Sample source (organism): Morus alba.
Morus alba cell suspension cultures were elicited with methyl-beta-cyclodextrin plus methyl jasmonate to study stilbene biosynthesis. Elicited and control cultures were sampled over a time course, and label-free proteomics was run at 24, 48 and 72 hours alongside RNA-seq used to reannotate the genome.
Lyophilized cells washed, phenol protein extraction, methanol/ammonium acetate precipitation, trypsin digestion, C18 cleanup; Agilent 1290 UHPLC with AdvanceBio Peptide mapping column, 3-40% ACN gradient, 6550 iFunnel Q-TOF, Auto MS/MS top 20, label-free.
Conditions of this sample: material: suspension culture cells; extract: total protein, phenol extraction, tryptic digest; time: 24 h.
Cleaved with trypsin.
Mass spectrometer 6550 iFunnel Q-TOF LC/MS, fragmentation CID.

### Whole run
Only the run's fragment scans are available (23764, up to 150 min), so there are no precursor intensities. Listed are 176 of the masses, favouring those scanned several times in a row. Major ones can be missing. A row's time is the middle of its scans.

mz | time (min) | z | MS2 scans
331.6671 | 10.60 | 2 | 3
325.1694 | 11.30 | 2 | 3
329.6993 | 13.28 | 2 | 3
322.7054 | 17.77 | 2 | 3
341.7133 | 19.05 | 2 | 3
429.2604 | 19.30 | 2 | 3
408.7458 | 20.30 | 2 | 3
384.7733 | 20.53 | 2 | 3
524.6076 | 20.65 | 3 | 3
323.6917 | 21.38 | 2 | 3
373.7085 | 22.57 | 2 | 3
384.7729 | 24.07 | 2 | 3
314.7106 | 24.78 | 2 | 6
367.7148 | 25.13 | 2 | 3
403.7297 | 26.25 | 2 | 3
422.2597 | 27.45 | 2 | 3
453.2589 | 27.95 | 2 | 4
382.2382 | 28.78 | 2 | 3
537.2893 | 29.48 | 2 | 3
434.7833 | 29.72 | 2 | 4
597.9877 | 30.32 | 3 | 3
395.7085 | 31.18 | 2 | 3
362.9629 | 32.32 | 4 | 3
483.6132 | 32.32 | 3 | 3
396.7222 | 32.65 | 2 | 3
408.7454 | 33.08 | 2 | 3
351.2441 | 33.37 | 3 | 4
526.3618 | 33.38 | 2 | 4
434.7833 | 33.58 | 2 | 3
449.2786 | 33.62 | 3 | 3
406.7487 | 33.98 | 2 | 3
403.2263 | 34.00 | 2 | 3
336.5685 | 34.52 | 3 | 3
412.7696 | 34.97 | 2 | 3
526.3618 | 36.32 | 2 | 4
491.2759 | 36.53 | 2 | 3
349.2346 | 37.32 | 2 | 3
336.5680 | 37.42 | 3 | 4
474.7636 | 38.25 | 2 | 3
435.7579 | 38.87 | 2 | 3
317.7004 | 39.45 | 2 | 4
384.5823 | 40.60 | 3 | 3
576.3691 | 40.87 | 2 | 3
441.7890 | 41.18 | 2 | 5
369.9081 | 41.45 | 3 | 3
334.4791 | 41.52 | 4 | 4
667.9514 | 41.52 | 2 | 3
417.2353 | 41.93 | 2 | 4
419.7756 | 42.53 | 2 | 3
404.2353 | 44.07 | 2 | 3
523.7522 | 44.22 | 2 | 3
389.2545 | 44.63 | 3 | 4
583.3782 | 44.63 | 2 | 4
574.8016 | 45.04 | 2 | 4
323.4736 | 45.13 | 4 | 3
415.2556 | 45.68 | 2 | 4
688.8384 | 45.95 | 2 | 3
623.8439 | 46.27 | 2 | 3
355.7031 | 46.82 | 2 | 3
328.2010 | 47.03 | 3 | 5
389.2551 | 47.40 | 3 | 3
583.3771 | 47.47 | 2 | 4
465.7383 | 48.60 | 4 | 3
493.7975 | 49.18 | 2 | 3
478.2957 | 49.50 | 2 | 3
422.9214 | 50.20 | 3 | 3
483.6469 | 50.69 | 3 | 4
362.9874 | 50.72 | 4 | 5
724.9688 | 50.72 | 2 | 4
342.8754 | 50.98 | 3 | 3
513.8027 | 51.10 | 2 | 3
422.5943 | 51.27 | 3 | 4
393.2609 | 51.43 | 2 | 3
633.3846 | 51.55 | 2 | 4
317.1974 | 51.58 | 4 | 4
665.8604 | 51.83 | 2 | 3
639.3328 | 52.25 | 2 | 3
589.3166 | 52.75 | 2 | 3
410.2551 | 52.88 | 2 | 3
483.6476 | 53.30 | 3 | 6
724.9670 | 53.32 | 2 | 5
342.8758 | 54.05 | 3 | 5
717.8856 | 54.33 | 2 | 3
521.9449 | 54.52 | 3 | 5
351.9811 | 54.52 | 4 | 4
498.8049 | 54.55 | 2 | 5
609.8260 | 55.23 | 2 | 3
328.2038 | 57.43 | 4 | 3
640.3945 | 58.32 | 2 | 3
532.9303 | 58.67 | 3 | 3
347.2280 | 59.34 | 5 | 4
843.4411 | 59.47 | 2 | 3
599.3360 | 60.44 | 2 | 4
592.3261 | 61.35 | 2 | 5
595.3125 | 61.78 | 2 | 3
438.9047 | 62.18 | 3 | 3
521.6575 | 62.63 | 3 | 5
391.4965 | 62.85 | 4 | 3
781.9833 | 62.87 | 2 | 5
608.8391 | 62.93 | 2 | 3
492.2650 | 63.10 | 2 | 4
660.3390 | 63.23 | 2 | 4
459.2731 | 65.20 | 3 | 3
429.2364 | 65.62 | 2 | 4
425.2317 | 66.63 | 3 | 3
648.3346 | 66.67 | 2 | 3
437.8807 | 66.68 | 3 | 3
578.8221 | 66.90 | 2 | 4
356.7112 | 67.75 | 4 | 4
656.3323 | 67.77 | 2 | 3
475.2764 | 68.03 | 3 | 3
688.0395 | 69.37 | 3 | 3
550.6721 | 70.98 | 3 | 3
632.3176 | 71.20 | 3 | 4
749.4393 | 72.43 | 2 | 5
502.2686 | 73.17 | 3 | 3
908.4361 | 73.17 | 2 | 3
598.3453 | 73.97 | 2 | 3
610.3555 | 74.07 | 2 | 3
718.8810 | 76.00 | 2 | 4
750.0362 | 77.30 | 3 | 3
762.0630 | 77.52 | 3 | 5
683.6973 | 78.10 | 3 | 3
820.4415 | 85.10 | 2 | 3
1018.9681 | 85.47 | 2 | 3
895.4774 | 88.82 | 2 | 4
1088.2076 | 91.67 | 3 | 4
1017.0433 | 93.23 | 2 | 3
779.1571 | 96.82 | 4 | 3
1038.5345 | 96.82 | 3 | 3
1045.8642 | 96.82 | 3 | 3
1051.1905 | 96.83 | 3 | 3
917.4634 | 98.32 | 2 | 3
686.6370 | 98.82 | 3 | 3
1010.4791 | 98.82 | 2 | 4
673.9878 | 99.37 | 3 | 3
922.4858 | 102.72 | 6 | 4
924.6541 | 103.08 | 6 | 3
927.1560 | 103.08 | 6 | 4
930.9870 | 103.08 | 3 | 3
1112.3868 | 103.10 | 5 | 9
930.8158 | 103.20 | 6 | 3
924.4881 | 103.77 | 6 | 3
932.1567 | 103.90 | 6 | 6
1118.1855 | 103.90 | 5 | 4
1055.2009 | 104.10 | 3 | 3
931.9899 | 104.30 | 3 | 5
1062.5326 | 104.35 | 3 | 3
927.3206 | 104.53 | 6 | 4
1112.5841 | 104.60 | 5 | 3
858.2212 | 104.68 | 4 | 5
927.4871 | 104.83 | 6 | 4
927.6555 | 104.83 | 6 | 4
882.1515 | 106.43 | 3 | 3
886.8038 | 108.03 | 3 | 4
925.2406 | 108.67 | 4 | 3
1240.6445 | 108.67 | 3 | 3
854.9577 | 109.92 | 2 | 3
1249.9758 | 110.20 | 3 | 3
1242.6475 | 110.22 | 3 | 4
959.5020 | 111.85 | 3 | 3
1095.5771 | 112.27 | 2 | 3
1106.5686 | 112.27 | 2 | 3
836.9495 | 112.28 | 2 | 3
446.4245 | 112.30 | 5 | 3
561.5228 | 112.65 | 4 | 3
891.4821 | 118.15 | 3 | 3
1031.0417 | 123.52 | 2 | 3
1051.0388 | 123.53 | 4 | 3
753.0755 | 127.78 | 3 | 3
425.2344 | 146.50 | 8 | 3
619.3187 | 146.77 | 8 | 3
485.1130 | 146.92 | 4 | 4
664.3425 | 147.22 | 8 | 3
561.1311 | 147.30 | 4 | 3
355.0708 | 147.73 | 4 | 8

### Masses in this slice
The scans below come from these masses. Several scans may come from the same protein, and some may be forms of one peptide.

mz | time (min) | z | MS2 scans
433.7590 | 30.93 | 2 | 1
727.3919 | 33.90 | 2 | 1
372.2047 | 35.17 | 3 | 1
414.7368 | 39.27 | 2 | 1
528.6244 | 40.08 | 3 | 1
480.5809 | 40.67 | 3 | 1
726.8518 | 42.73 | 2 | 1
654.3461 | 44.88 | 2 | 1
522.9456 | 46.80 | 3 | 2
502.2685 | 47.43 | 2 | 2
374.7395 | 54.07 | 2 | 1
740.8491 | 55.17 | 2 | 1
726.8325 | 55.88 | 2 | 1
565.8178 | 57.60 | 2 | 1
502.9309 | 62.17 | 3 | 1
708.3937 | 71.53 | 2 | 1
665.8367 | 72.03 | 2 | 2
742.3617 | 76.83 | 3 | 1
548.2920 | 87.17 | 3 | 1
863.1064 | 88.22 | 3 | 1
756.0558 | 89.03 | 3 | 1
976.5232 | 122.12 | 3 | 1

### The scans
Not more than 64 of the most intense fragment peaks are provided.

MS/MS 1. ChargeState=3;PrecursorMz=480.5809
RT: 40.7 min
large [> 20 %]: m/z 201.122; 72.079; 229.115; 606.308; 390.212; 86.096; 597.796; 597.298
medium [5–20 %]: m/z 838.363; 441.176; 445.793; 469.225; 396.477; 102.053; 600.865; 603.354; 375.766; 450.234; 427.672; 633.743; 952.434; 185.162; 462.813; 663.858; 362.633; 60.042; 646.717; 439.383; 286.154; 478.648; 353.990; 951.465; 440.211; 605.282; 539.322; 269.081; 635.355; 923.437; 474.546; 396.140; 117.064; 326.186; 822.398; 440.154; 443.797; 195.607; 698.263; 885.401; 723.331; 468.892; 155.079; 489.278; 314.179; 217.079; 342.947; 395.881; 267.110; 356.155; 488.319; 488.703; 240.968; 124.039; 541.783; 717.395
Possible identities: {"DLEEHVDIVSQR": 0.90}
Source protein: Uncharacterized protein (L484_013084, W9RQ59, Morus notabilis)
Matched peaks: {"72.079": "immonium V", "86.096": "immonium L/I", "195.607": "y3(2+)", "201.122": "a2", "229.115": "b2", "267.110": "int EH", "286.154": "y2-NH3", "390.212": "y3", "489.278": "y4", "541.783": "y9(2+)", "597.298": "y10-H2O(2+)", "597.796": "y10-NH3(2+)", "606.308": "y10(2+)", "717.395": "y6", "723.331": "b6", "838.363": "b7"}

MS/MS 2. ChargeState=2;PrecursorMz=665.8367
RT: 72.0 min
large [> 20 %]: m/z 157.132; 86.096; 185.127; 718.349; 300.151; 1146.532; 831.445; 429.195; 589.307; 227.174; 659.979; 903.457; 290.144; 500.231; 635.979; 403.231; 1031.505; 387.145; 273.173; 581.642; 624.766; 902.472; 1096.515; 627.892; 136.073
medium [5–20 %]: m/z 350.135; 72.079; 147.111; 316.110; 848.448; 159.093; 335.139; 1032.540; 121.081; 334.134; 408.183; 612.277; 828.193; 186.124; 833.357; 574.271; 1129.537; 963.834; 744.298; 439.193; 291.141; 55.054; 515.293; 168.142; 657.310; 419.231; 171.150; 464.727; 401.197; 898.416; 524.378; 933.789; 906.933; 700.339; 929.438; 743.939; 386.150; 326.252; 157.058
Possible identities: {"AIDEAIEWLDR": 0.99}
Source protein: Heat shock 70 kDa protein (L484_018081, W9QV79, Morus notabilis)
Matched peaks: {"86.096": "immonium L/I", "157.132": "a2", "159.093": "immonium W", "185.127": "b2", "290.144": "y2", "300.151": "b3", "316.110": "int DEA", "401.197": "a4", "403.231": "y3", "429.195": "b4", "500.231": "b5", "589.307": "y4", "657.310": "parent-NH3(2+)", "700.339": "y5-H2O", "718.349": "y5", "831.445": "y6", "902.472": "y7", "1031.505": "y8", "1146.532": "y9"}

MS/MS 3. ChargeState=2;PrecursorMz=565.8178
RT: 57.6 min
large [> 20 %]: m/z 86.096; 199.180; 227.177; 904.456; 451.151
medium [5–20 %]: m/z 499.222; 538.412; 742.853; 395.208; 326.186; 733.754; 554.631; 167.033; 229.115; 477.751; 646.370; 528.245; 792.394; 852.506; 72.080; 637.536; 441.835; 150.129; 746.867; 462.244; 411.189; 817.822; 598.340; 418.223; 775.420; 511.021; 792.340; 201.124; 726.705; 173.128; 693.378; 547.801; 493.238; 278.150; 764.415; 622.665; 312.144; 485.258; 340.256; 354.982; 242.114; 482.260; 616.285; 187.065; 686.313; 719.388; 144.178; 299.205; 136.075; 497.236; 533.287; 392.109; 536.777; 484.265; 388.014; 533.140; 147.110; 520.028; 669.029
Possible identities: {"LIEELADLSK": 0.99}
Source protein: Chaperone protein DnaJ (L484_022146, W9QNE7, Morus notabilis)
Matched peaks: {"86.096": "immonium L/I", "147.110": "y1", "199.180": "a2", "227.177": "b2", "462.244": "y4", "485.258": "b4", "533.287": "y5", "598.340": "b5", "646.370": "y6", "775.420": "y7", "904.456": "y8"}

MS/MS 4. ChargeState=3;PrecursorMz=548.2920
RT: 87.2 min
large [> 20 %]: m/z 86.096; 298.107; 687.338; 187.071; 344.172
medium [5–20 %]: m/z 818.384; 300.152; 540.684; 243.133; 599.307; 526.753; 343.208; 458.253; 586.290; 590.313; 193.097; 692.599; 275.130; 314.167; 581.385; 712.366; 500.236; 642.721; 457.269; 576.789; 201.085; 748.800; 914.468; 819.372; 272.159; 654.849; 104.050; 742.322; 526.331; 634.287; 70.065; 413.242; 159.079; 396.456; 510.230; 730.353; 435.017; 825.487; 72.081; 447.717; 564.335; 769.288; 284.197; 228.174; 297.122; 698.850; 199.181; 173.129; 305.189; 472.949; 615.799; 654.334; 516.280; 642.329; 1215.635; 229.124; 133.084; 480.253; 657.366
Possible identities: {"DAIEAVLLMTENPAR": 0.90}
Source protein: UDP-glucuronate decarboxylase (L484_014097, W9RBY6, Morus notabilis)
Matched peaks: {"70.065": "immonium P", "72.081": "immonium V", "86.096": "immonium L/I", "104.050": "immonium M", "159.079": "a2", "187.071": "b2", "201.085": "int EA", "243.133": "int IE", "272.159": "a3", "284.197": "int AVL", "300.152": "b3", "343.208": "y3", "344.172": "y6(2+)", "413.242": "int IEAV", "500.236": "b5", "586.290": "y5", "599.307": "b6", "687.338": "y6", "818.384": "y7", "825.487": "b8"}

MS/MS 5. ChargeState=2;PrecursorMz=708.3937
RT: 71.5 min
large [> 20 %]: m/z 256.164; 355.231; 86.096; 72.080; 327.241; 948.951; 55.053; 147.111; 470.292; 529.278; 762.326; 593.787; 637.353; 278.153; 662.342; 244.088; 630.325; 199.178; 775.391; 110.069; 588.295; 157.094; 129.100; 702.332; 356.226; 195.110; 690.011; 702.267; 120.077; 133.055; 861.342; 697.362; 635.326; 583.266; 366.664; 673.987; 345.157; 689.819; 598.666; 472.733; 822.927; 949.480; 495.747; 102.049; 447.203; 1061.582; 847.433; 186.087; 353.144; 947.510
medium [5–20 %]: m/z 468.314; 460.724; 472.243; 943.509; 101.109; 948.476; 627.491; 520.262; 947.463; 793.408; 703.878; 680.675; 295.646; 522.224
Possible identities: {"AALVLTGQLGDVMK": 0.90}
Source protein: Lon protease homolog, mitochondrial (L484_005699, W9SNF1, Morus notabilis)
Matched peaks: {"72.080": "immonium V", "86.096": "immonium L/I", "129.100": "y1-H2O", "147.111": "y1", "256.164": "b3", "278.153": "y2", "355.231": "b4", "468.314": "b5", "637.353": "y12(2+)", "662.342": "y6", "847.433": "y8", "948.476": "y9", "949.480": "y9 iso1", "1061.582": "y10"}

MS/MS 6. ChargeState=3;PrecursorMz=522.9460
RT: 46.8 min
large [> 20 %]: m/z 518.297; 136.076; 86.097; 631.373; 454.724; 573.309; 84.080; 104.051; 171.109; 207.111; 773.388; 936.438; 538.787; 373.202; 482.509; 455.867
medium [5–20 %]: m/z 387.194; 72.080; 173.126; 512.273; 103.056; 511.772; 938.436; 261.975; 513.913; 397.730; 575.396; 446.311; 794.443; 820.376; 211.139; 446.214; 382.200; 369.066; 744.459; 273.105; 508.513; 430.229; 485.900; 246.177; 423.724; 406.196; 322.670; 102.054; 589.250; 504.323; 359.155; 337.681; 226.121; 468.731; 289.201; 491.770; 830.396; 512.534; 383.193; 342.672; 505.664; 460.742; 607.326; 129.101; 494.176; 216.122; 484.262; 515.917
Possible identities: {"MKEIAEAYLGQSVK": 0.90}
Source protein: Heat shock 70 kDa protein (L484_018081, W9QV79, Morus notabilis)
Matched peaks: {"72.080": "immonium V", "84.080": "immonium K-NH3", "86.097": "immonium L/I", "102.054": "immonium E", "104.051": "immonium M", "136.076": "immonium Y", "246.177": "y2", "342.672": "b6-H2O(2+)", "387.194": "b7(2+)", "397.730": "y7(2+)", "468.731": "b8(2+)", "484.262": "b4-H2O", "518.297": "y5", "573.309": "b5", "631.373": "y6", "773.388": "b7", "794.443": "y7", "936.438": "b8"}

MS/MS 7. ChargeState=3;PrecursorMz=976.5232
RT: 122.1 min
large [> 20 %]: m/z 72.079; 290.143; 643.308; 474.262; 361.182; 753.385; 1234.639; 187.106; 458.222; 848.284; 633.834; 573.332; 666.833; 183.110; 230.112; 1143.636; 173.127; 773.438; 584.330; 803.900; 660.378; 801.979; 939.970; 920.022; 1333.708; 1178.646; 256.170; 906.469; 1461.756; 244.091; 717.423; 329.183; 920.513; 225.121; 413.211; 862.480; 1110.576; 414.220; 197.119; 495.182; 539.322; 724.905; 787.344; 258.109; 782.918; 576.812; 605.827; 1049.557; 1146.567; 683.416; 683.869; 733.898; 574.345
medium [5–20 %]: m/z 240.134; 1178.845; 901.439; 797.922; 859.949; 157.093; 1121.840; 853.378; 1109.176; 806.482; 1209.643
Possible identities: {"SLQENAPSLAVVGVTGAVGQEFLSVLADR": 0.99}
Source protein: aspartate-semialdehyde dehydrogenase (L484_005522, W9R0S2, Morus notabilis)
Matched peaks: {"72.079": "immonium V", "173.127": "a2", "183.110": "b2-H2O", "187.106": "int SV", "230.112": "int TGA", "244.091": "int EN", "258.109": "int QE", "290.143": "y2", "329.183": "b3", "361.182": "y3", "458.222": "b4", "474.262": "y4", "573.332": "y5", "643.308": "b6", "660.378": "y6", "773.438": "y7", "859.949": "y17(2+)", "920.513": "y8", "1049.557": "y9", "1110.576": "b11", "1178.646": "y24(2+)", "1209.643": "b12", "1234.639": "y11", "1333.708": "y12", "1461.756": "y14"}

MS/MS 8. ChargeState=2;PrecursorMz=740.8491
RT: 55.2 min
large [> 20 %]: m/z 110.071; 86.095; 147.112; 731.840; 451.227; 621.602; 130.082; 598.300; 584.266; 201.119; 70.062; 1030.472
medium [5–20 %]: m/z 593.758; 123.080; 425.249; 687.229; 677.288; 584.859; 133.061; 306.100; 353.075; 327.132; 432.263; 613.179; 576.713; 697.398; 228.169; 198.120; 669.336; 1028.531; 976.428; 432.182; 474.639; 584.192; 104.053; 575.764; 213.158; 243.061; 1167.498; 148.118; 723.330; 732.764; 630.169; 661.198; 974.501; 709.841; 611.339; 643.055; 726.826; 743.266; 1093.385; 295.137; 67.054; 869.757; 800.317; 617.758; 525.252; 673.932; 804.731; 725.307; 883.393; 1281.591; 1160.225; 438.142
Possible identities: {"(fo)-TALHFAC(cam)GYGEVK": 0.35}
Source protein: Ankyrin repeat domain-containing protein 2 (L484_013768, W9QLS3, Morus notabilis), if the peptide is right
Matched peaks: {"86.095": "immonium L/I", "110.071": "immonium H", "147.112": "y1", "228.169": "y2-H2O", "438.142": "int C(cam)GYG", "451.227": "b4", "575.764": "y10-NH3(2+)", "584.266": "y10(2+)", "598.300": "b5", "669.336": "b6", "731.840": "parent-H2O(2+)", "883.393": "y8", "1030.472": "y9"}

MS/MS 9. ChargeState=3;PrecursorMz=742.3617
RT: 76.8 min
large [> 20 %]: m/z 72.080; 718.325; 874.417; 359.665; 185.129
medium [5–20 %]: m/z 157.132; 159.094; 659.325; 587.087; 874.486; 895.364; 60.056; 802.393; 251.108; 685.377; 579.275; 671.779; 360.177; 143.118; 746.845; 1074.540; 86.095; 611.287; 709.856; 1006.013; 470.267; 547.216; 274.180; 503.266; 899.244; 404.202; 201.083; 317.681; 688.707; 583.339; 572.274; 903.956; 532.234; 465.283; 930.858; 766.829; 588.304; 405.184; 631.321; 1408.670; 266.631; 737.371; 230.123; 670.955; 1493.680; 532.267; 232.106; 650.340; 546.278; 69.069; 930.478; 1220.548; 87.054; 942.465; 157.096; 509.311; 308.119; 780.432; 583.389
Possible identities: {"AIGIDLGTTYSC(cam)VGVWQNDR": 0.90}
Source protein: Heat shock 70 kDa protein (L484_018081, W9QV79, Morus notabilis)
Matched peaks: {"72.080": "immonium V", "86.095": "immonium L/I", "87.054": "immonium N", "157.096": "int VG", "157.132": "a2", "159.094": "immonium W", "185.129": "b2", "266.631": "y4(2+)", "359.665": "y5(2+)", "470.267": "b5", "583.339": "b6", "718.325": "y5", "874.417": "y7", "1074.540": "b11-H2O", "1220.548": "y10", "1408.670": "b14"}

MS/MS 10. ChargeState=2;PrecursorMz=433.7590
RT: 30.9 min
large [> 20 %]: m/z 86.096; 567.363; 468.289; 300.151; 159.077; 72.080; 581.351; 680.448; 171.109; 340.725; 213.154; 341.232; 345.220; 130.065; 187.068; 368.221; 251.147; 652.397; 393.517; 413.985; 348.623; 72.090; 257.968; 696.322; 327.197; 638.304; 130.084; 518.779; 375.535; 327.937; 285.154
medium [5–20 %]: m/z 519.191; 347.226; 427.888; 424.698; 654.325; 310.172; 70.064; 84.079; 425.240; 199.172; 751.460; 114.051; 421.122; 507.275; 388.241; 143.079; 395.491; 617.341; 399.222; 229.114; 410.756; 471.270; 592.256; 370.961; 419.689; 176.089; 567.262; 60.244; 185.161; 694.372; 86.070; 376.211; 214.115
Possible identities: {"DALVAHLK": 0.70}
Source protein: DNA-damage-repair/toleration protein (L484_006170, W9QKH1, Morus notabilis), if the peptide is right
Matched peaks: {"72.080": "immonium V", "86.096": "immonium L/I", "130.084": "y1-NH3", "159.077": "a2", "187.068": "b2", "300.151": "b3", "340.725": "y6(2+)", "399.222": "b4", "425.240": "parent-NH3(2+)", "468.289": "y4", "567.363": "y5", "680.448": "y6"}

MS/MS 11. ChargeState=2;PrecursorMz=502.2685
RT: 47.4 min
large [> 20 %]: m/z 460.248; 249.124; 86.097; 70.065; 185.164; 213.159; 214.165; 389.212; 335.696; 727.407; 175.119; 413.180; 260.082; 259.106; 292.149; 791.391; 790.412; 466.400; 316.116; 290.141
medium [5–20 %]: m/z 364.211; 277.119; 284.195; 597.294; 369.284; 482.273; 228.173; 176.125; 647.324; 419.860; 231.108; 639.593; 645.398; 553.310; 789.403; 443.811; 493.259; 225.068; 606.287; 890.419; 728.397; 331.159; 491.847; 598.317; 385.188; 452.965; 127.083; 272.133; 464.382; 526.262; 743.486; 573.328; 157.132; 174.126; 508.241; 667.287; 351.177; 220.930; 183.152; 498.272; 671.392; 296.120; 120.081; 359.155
Possible identities: {"EFGPLAVDR": 0.90}
Source protein: aspartate-semialdehyde dehydrogenase (L484_005522, W9R0S2, Morus notabilis)
Matched peaks: {"70.065": "immonium P", "86.097": "immonium L/I", "120.081": "immonium F", "175.119": "y1", "249.124": "a2", "259.106": "b2-H2O", "272.133": "y2-H2O", "277.119": "b2", "284.195": "int LAV", "290.141": "y2", "335.696": "y6(2+)", "364.211": "y7(2+)", "389.212": "y3", "413.180": "b4-H2O", "460.248": "y4", "493.259": "parent-H2O(2+)", "526.262": "b5-H2O", "573.328": "y5", "597.294": "b6-H2O", "727.407": "y7"}

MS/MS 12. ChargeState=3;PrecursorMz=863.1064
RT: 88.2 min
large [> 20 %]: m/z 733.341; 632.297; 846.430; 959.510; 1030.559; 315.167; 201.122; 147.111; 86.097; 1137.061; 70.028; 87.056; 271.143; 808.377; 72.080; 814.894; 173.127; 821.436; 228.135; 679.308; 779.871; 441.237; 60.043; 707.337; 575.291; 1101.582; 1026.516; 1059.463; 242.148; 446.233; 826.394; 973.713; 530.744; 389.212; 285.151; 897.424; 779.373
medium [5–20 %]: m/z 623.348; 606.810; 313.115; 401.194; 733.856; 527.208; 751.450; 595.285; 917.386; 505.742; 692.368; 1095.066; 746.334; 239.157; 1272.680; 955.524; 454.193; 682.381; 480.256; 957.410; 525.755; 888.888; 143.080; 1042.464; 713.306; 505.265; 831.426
Possible identities: {"SINPDEAVAYGAAVQAAILTGEGNQK": 0.99}
Source protein: Heat shock 70 kDa protein (L484_018081, W9QV79, Morus notabilis)
Matched peaks: {"72.080": "immonium V", "86.097": "immonium L/I", "87.056": "immonium N", "143.080": "int AA", "147.111": "y1", "173.127": "a2", "201.122": "b2", "228.135": "int IN", "242.148": "int AVA", "315.167": "b3", "389.212": "y3", "446.233": "y4", "480.256": "y9(2+)", "606.810": "y12-NH3(2+)", "632.297": "y6", "733.341": "y7", "808.377": "b8-H2O", "826.394": "b8", "846.430": "y8", "897.424": "b9", "959.510": "y9", "1030.559": "y10", "1042.464": "b10-H2O", "1101.582": "y11", "1137.061": "y23(2+)"}

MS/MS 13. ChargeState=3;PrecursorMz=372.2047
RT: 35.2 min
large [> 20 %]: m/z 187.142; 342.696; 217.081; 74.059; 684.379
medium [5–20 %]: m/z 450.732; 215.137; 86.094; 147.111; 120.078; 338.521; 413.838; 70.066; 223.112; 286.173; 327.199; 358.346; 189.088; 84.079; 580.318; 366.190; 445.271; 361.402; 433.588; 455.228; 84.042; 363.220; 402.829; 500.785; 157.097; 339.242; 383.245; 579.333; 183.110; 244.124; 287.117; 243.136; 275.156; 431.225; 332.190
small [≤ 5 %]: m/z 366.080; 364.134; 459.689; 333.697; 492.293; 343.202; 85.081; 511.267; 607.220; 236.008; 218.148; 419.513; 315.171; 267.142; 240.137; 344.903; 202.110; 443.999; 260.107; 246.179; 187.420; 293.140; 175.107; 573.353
Possible identities: {"TITDPGFHVK": 0.80}
Source protein: Band 7 domain-containing protein (L484_026416, W9QNV7, Morus notabilis), if the peptide is right
Matched peaks: {"70.066": "immonium P", "74.059": "y1(2+)", "84.079": "immonium K-NH3", "86.094": "immonium L/I", "120.078": "immonium F", "147.111": "y1", "187.142": "a2", "189.088": "int TD-CO", "215.137": "b2", "217.081": "int TD", "246.179": "y2", "267.142": "y7(3+)", "342.696": "y6(2+)", "366.190": "parent-H2O(3+)", "383.245": "y3", "450.732": "y8(2+)", "684.379": "y6"}

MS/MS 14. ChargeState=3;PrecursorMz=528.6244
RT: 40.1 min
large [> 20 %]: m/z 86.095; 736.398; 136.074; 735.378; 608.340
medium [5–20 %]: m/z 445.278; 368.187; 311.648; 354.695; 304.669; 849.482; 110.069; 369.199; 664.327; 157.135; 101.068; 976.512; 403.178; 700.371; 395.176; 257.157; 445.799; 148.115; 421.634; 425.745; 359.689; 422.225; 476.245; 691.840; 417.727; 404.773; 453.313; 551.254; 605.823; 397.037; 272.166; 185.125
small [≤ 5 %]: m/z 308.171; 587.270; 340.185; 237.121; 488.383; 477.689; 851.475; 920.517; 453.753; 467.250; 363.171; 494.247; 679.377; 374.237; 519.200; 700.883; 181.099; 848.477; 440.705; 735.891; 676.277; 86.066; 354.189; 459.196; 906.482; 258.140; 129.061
Possible identities: {"IAVHNEALGAYAVQK": 0.99}
Source protein: Single-stranded DNA-binding protein (L484_006897, W9S301, Morus notabilis)
Matched peaks: {"86.095": "immonium L/I", "110.069": "immonium H", "136.074": "immonium Y", "157.135": "a2", "185.125": "b2", "258.140": "y2-NH3", "304.669": "y5(2+)", "308.171": "int AVH", "368.187": "b7(2+)", "374.237": "y3", "445.278": "y4", "467.250": "y13(3+)", "605.823": "b12(2+)", "608.340": "y5", "679.377": "y6", "700.371": "y13(2+)", "735.378": "b7", "735.891": "y14(2+)", "736.398": "y7", "848.477": "b8", "849.482": "y8", "920.517": "y9", "976.512": "b10"}

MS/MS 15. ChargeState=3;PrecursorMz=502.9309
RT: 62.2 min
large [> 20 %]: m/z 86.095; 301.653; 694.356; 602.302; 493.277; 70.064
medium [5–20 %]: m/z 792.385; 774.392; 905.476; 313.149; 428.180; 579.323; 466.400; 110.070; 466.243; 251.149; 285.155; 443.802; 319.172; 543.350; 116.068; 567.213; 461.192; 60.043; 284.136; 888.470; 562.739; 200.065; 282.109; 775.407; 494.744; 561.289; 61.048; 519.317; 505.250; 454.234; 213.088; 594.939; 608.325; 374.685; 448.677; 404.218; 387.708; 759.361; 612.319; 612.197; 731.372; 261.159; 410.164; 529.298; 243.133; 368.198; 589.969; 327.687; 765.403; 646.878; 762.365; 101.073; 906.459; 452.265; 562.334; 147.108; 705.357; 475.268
Possible identities: {"HLLEPDSLPWSGR": 0.99}
Source protein: UDP-glucuronate decarboxylase (L484_014097, W9RBY6, Morus notabilis)
Matched peaks: {"70.064": "immonium P", "86.095": "immonium L/I", "110.070": "immonium H", "213.088": "int PD", "243.133": "int LE", "251.149": "b2", "284.136": "int PW", "301.653": "y5(2+)", "319.172": "y3", "475.268": "b4-H2O", "493.277": "b4", "505.250": "y4", "602.302": "y5", "705.357": "b6", "792.385": "b7", "905.476": "b8"}

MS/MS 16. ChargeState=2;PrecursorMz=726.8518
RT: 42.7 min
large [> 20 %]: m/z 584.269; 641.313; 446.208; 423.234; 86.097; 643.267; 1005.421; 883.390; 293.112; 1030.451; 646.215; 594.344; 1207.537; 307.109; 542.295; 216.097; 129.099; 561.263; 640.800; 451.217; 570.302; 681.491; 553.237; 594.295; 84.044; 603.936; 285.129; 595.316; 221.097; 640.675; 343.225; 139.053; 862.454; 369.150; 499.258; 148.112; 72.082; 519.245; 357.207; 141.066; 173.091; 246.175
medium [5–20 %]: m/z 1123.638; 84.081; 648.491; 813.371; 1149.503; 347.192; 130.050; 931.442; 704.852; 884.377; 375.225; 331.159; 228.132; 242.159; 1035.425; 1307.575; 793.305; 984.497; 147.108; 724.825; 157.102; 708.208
Possible identities: {"TALHFAC(cam)GYGEVK": 0.99}
Source protein: Ankyrin repeat domain-containing protein 2 (L484_013768, W9QLS3, Morus notabilis)
Matched peaks: {"72.082": "immonium V", "84.044": "immonium E-H2O", "84.081": "immonium K-NH3", "86.097": "immonium L/I", "173.091": "b2", "357.207": "y3-H2O", "375.225": "y3", "423.234": "b4", "570.302": "b5", "584.269": "y10(2+)", "595.316": "y5", "640.800": "y11(2+)", "883.390": "y8", "1030.451": "y9", "1149.503": "y10-H2O", "1207.537": "b11"}

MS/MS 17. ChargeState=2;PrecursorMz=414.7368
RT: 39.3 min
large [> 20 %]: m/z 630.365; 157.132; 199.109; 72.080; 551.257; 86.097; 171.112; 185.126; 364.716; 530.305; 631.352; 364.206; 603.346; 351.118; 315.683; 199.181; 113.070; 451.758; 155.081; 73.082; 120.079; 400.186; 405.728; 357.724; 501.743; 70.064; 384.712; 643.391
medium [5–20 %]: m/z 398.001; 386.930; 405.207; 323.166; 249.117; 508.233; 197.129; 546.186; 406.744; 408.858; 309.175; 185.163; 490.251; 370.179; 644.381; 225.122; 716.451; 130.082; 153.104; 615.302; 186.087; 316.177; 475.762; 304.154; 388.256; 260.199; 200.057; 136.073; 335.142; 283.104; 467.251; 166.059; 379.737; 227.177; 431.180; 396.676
Possible identities: not identified

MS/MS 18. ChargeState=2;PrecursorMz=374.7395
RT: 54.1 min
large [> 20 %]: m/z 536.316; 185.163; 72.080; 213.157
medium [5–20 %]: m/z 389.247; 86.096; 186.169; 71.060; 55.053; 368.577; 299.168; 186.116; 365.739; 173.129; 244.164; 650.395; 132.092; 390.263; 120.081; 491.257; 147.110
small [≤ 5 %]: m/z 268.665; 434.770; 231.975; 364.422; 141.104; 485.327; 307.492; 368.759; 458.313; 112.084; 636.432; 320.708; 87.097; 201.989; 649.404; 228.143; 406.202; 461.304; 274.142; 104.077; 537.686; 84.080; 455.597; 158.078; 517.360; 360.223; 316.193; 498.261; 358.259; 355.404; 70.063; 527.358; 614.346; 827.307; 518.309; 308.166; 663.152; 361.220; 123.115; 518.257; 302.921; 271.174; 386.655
Possible identities: no reliable match

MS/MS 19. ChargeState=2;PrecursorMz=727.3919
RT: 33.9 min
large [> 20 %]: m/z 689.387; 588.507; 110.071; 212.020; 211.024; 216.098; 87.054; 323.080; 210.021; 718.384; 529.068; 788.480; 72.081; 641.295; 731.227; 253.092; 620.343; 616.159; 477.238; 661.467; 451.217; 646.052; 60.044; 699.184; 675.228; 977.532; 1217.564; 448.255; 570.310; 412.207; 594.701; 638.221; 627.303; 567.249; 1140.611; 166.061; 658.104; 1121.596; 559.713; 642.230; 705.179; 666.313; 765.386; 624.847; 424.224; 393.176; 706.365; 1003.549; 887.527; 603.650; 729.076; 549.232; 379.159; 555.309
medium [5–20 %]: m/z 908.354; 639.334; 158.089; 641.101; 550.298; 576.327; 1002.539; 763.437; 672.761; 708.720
Possible identities: {"SQVHDVVLVGGSTR": 0.99}
Source protein: Heat shock 70 kDa protein (L484_018081, W9QV79, Morus notabilis)
Matched peaks: {"60.044": "a1", "72.081": "immonium V", "110.071": "immonium H", "158.089": "y1-NH3", "216.098": "b2", "477.238": "y5", "549.232": "b5-H2O", "567.249": "b5", "570.310": "y11(2+)", "666.313": "b6", "689.387": "y7", "718.384": "parent-H2O(2+)", "765.386": "b7", "887.527": "y9", "977.532": "b9", "1002.539": "y10", "1121.596": "y11-H2O"}

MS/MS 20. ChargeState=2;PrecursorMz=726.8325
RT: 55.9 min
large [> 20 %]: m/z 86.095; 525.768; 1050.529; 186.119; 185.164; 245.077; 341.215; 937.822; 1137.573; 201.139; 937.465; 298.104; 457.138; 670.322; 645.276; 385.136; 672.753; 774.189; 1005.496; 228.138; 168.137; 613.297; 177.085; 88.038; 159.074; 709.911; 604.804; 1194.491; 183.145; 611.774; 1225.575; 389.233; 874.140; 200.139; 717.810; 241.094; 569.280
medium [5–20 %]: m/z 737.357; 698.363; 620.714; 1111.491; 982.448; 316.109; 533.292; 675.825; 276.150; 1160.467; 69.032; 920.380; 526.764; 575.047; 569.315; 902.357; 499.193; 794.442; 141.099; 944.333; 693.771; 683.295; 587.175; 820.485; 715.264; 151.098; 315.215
Possible identities: {"EDASPC(cam)IFGSIEK": 0.90}
Source protein: UDP-glucuronate decarboxylase (L484_014097, W9RBY6, Morus notabilis)
Matched peaks: {"86.095": "immonium L/I", "245.077": "b2", "276.150": "y2", "298.104": "b3-H2O", "316.109": "b3", "385.136": "b4-H2O", "389.233": "y3", "525.768": "y9(2+)", "533.292": "y5", "569.280": "y10(2+)", "604.804": "y11(2+)", "902.357": "b8-H2O", "920.380": "b8", "1050.529": "y9", "1137.573": "y10"}

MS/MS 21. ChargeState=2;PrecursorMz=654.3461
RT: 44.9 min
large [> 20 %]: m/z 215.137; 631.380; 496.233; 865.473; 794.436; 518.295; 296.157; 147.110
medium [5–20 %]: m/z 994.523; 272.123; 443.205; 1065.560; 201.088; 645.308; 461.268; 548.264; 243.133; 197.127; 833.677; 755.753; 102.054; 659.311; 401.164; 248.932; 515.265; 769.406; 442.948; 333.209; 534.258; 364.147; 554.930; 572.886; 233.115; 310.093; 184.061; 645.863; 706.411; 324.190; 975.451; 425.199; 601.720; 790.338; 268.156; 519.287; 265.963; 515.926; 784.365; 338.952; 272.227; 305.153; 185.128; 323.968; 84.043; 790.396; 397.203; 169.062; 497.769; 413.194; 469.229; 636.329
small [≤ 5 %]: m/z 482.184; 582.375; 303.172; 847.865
Compared with scan 6, this peptide measures about 259.14 Da lighter. Recurring here: scan 6's y5, y6 and y7.
Possible identities: {"EIAEAYLGQSVK": 0.99}
Source protein: Heat shock 70 kDa protein (L484_018081, W9QV79, Morus notabilis)
Matched peaks: {"84.043": "immonium E-H2O", "102.054": "a1", "147.110": "y1", "185.128": "int IA", "201.088": "int AE", "215.137": "a2", "243.133": "b2", "272.123": "int AEA", "296.157": "b3-H2O", "333.209": "y3", "364.147": "int EAY", "425.199": "b4-H2O", "443.205": "b4", "461.268": "y4", "496.233": "b5-H2O", "497.769": "y9(2+)", "518.295": "y5", "631.380": "y6", "659.311": "b6-H2O", "790.396": "b7", "794.436": "y7", "865.473": "y8", "994.523": "y9", "1065.560": "y10"}

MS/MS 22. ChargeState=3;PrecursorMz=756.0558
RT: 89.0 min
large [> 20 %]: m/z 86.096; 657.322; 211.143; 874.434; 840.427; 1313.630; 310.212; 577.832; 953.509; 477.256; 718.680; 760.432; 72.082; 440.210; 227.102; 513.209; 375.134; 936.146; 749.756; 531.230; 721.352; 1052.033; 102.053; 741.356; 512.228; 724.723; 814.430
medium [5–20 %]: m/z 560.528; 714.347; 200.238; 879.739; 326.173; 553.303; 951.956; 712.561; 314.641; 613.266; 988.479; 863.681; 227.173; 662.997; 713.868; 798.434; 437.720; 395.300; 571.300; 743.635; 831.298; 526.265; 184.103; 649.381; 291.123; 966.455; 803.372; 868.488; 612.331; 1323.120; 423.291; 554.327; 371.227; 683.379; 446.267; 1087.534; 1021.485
Possible identities: {"MQDGVPLVIPEVNPEAMEGIK": 0.90}
Source protein: aspartate-semialdehyde dehydrogenase (L484_005522, W9R0S2, Morus notabilis)
Matched peaks: {"72.082": "immonium V", "86.096": "immonium L/I", "310.212": "int VPL", "326.173": "int PEV", "375.134": "b3", "437.720": "y8(2+)", "440.210": "int PEVN", "446.267": "y4", "513.209": "b5-H2O", "531.230": "b5", "657.322": "y12(2+)", "713.868": "y13(2+)", "741.356": "b7", "840.427": "b8", "874.434": "y8", "953.509": "b9", "988.479": "y9", "1087.534": "y10", "1313.630": "y12"}

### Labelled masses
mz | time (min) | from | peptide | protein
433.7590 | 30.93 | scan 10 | DALVAHLK (uncertain) | DNA-damage-repair/toleration protein (W9QKH1), if the peptide is right
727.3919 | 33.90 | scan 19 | SQVHDVVLVGGSTR | Heat shock 70 kDa protein (W9QV79)
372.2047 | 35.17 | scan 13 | TITDPGFHVK (uncertain) | Band 7 domain-containing protein (W9QNV7), if the peptide is right
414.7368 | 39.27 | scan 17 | no label | -
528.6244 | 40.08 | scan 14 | IAVHNEALGAYAVQK | Single-stranded DNA-binding protein (W9S301)
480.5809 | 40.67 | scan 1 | DLEEHVDIVSQR | Uncharacterized protein (W9RQ59)
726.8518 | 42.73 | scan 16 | TALHFAC(cam)GYGEVK | Ankyrin repeat domain-containing protein 2 (W9QLS3)
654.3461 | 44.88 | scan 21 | EIAEAYLGQSVK | Heat shock 70 kDa protein (W9QV79)
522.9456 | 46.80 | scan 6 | MKEIAEAYLGQSVK | Heat shock 70 kDa protein (W9QV79)
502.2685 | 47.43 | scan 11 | EFGPLAVDR | aspartate-semialdehyde dehydrogenase (W9R0S2)
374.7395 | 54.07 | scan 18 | no label | -
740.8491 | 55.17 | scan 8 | (fo)-TALHFAC(cam)GYGEVK (only a guess) | Ankyrin repeat domain-containing protein 2 (W9QLS3), if the peptide is right
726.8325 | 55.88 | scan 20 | EDASPC(cam)IFGSIEK | UDP-glucuronate decarboxylase (W9RBY6)
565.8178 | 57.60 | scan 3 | LIEELADLSK | Chaperone protein DnaJ (W9QNE7)
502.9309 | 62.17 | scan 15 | HLLEPDSLPWSGR | UDP-glucuronate decarboxylase (W9RBY6)
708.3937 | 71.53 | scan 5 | AALVLTGQLGDVMK | Lon protease homolog, mitochondrial (W9SNF1)
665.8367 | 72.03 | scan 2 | AIDEAIEWLDR | Heat shock 70 kDa protein (W9QV79)
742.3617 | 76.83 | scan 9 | AIGIDLGTTYSC(cam)VGVWQNDR | Heat shock 70 kDa protein (W9QV79)
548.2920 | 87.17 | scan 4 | DAIEAVLLMTENPAR | UDP-glucuronate decarboxylase (W9RBY6)
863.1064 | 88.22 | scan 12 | SINPDEAVAYGAAVQAAILTGEGNQK | Heat shock 70 kDa protein (W9QV79)
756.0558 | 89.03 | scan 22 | MQDGVPLVIPEVNPEAMEGIK | aspartate-semialdehyde dehydrogenase (W9R0S2)
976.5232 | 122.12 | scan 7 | SLQENAPSLAVVGVTGAVGQEFLSVLADR | aspartate-semialdehyde dehydrogenase (W9R0S2)

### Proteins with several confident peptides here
- Scans 2, 6, 9, 12, 19 and 21: 6 peptides of Heat shock 70 kDa protein (L484_018081, W9QV79, Morus notabilis). These scans cover residues 9-28, 131-144, 335-348, 368-393 and 579-589 of its 656 residues.
- Scans 4, 15 and 20: 3 peptides of UDP-glucuronate decarboxylase (L484_014097, W9RBY6, Morus notabilis). These scans cover residues 56-68, 167-179 and 266-280 of its 389 residues.
- Scans 7, 11 and 22: 3 peptides of aspartate-semialdehyde dehydrogenase (L484_005522, W9R0S2, Morus notabilis). These scans cover residues 34-62, 116-124 and 137-157 of its 376 residues.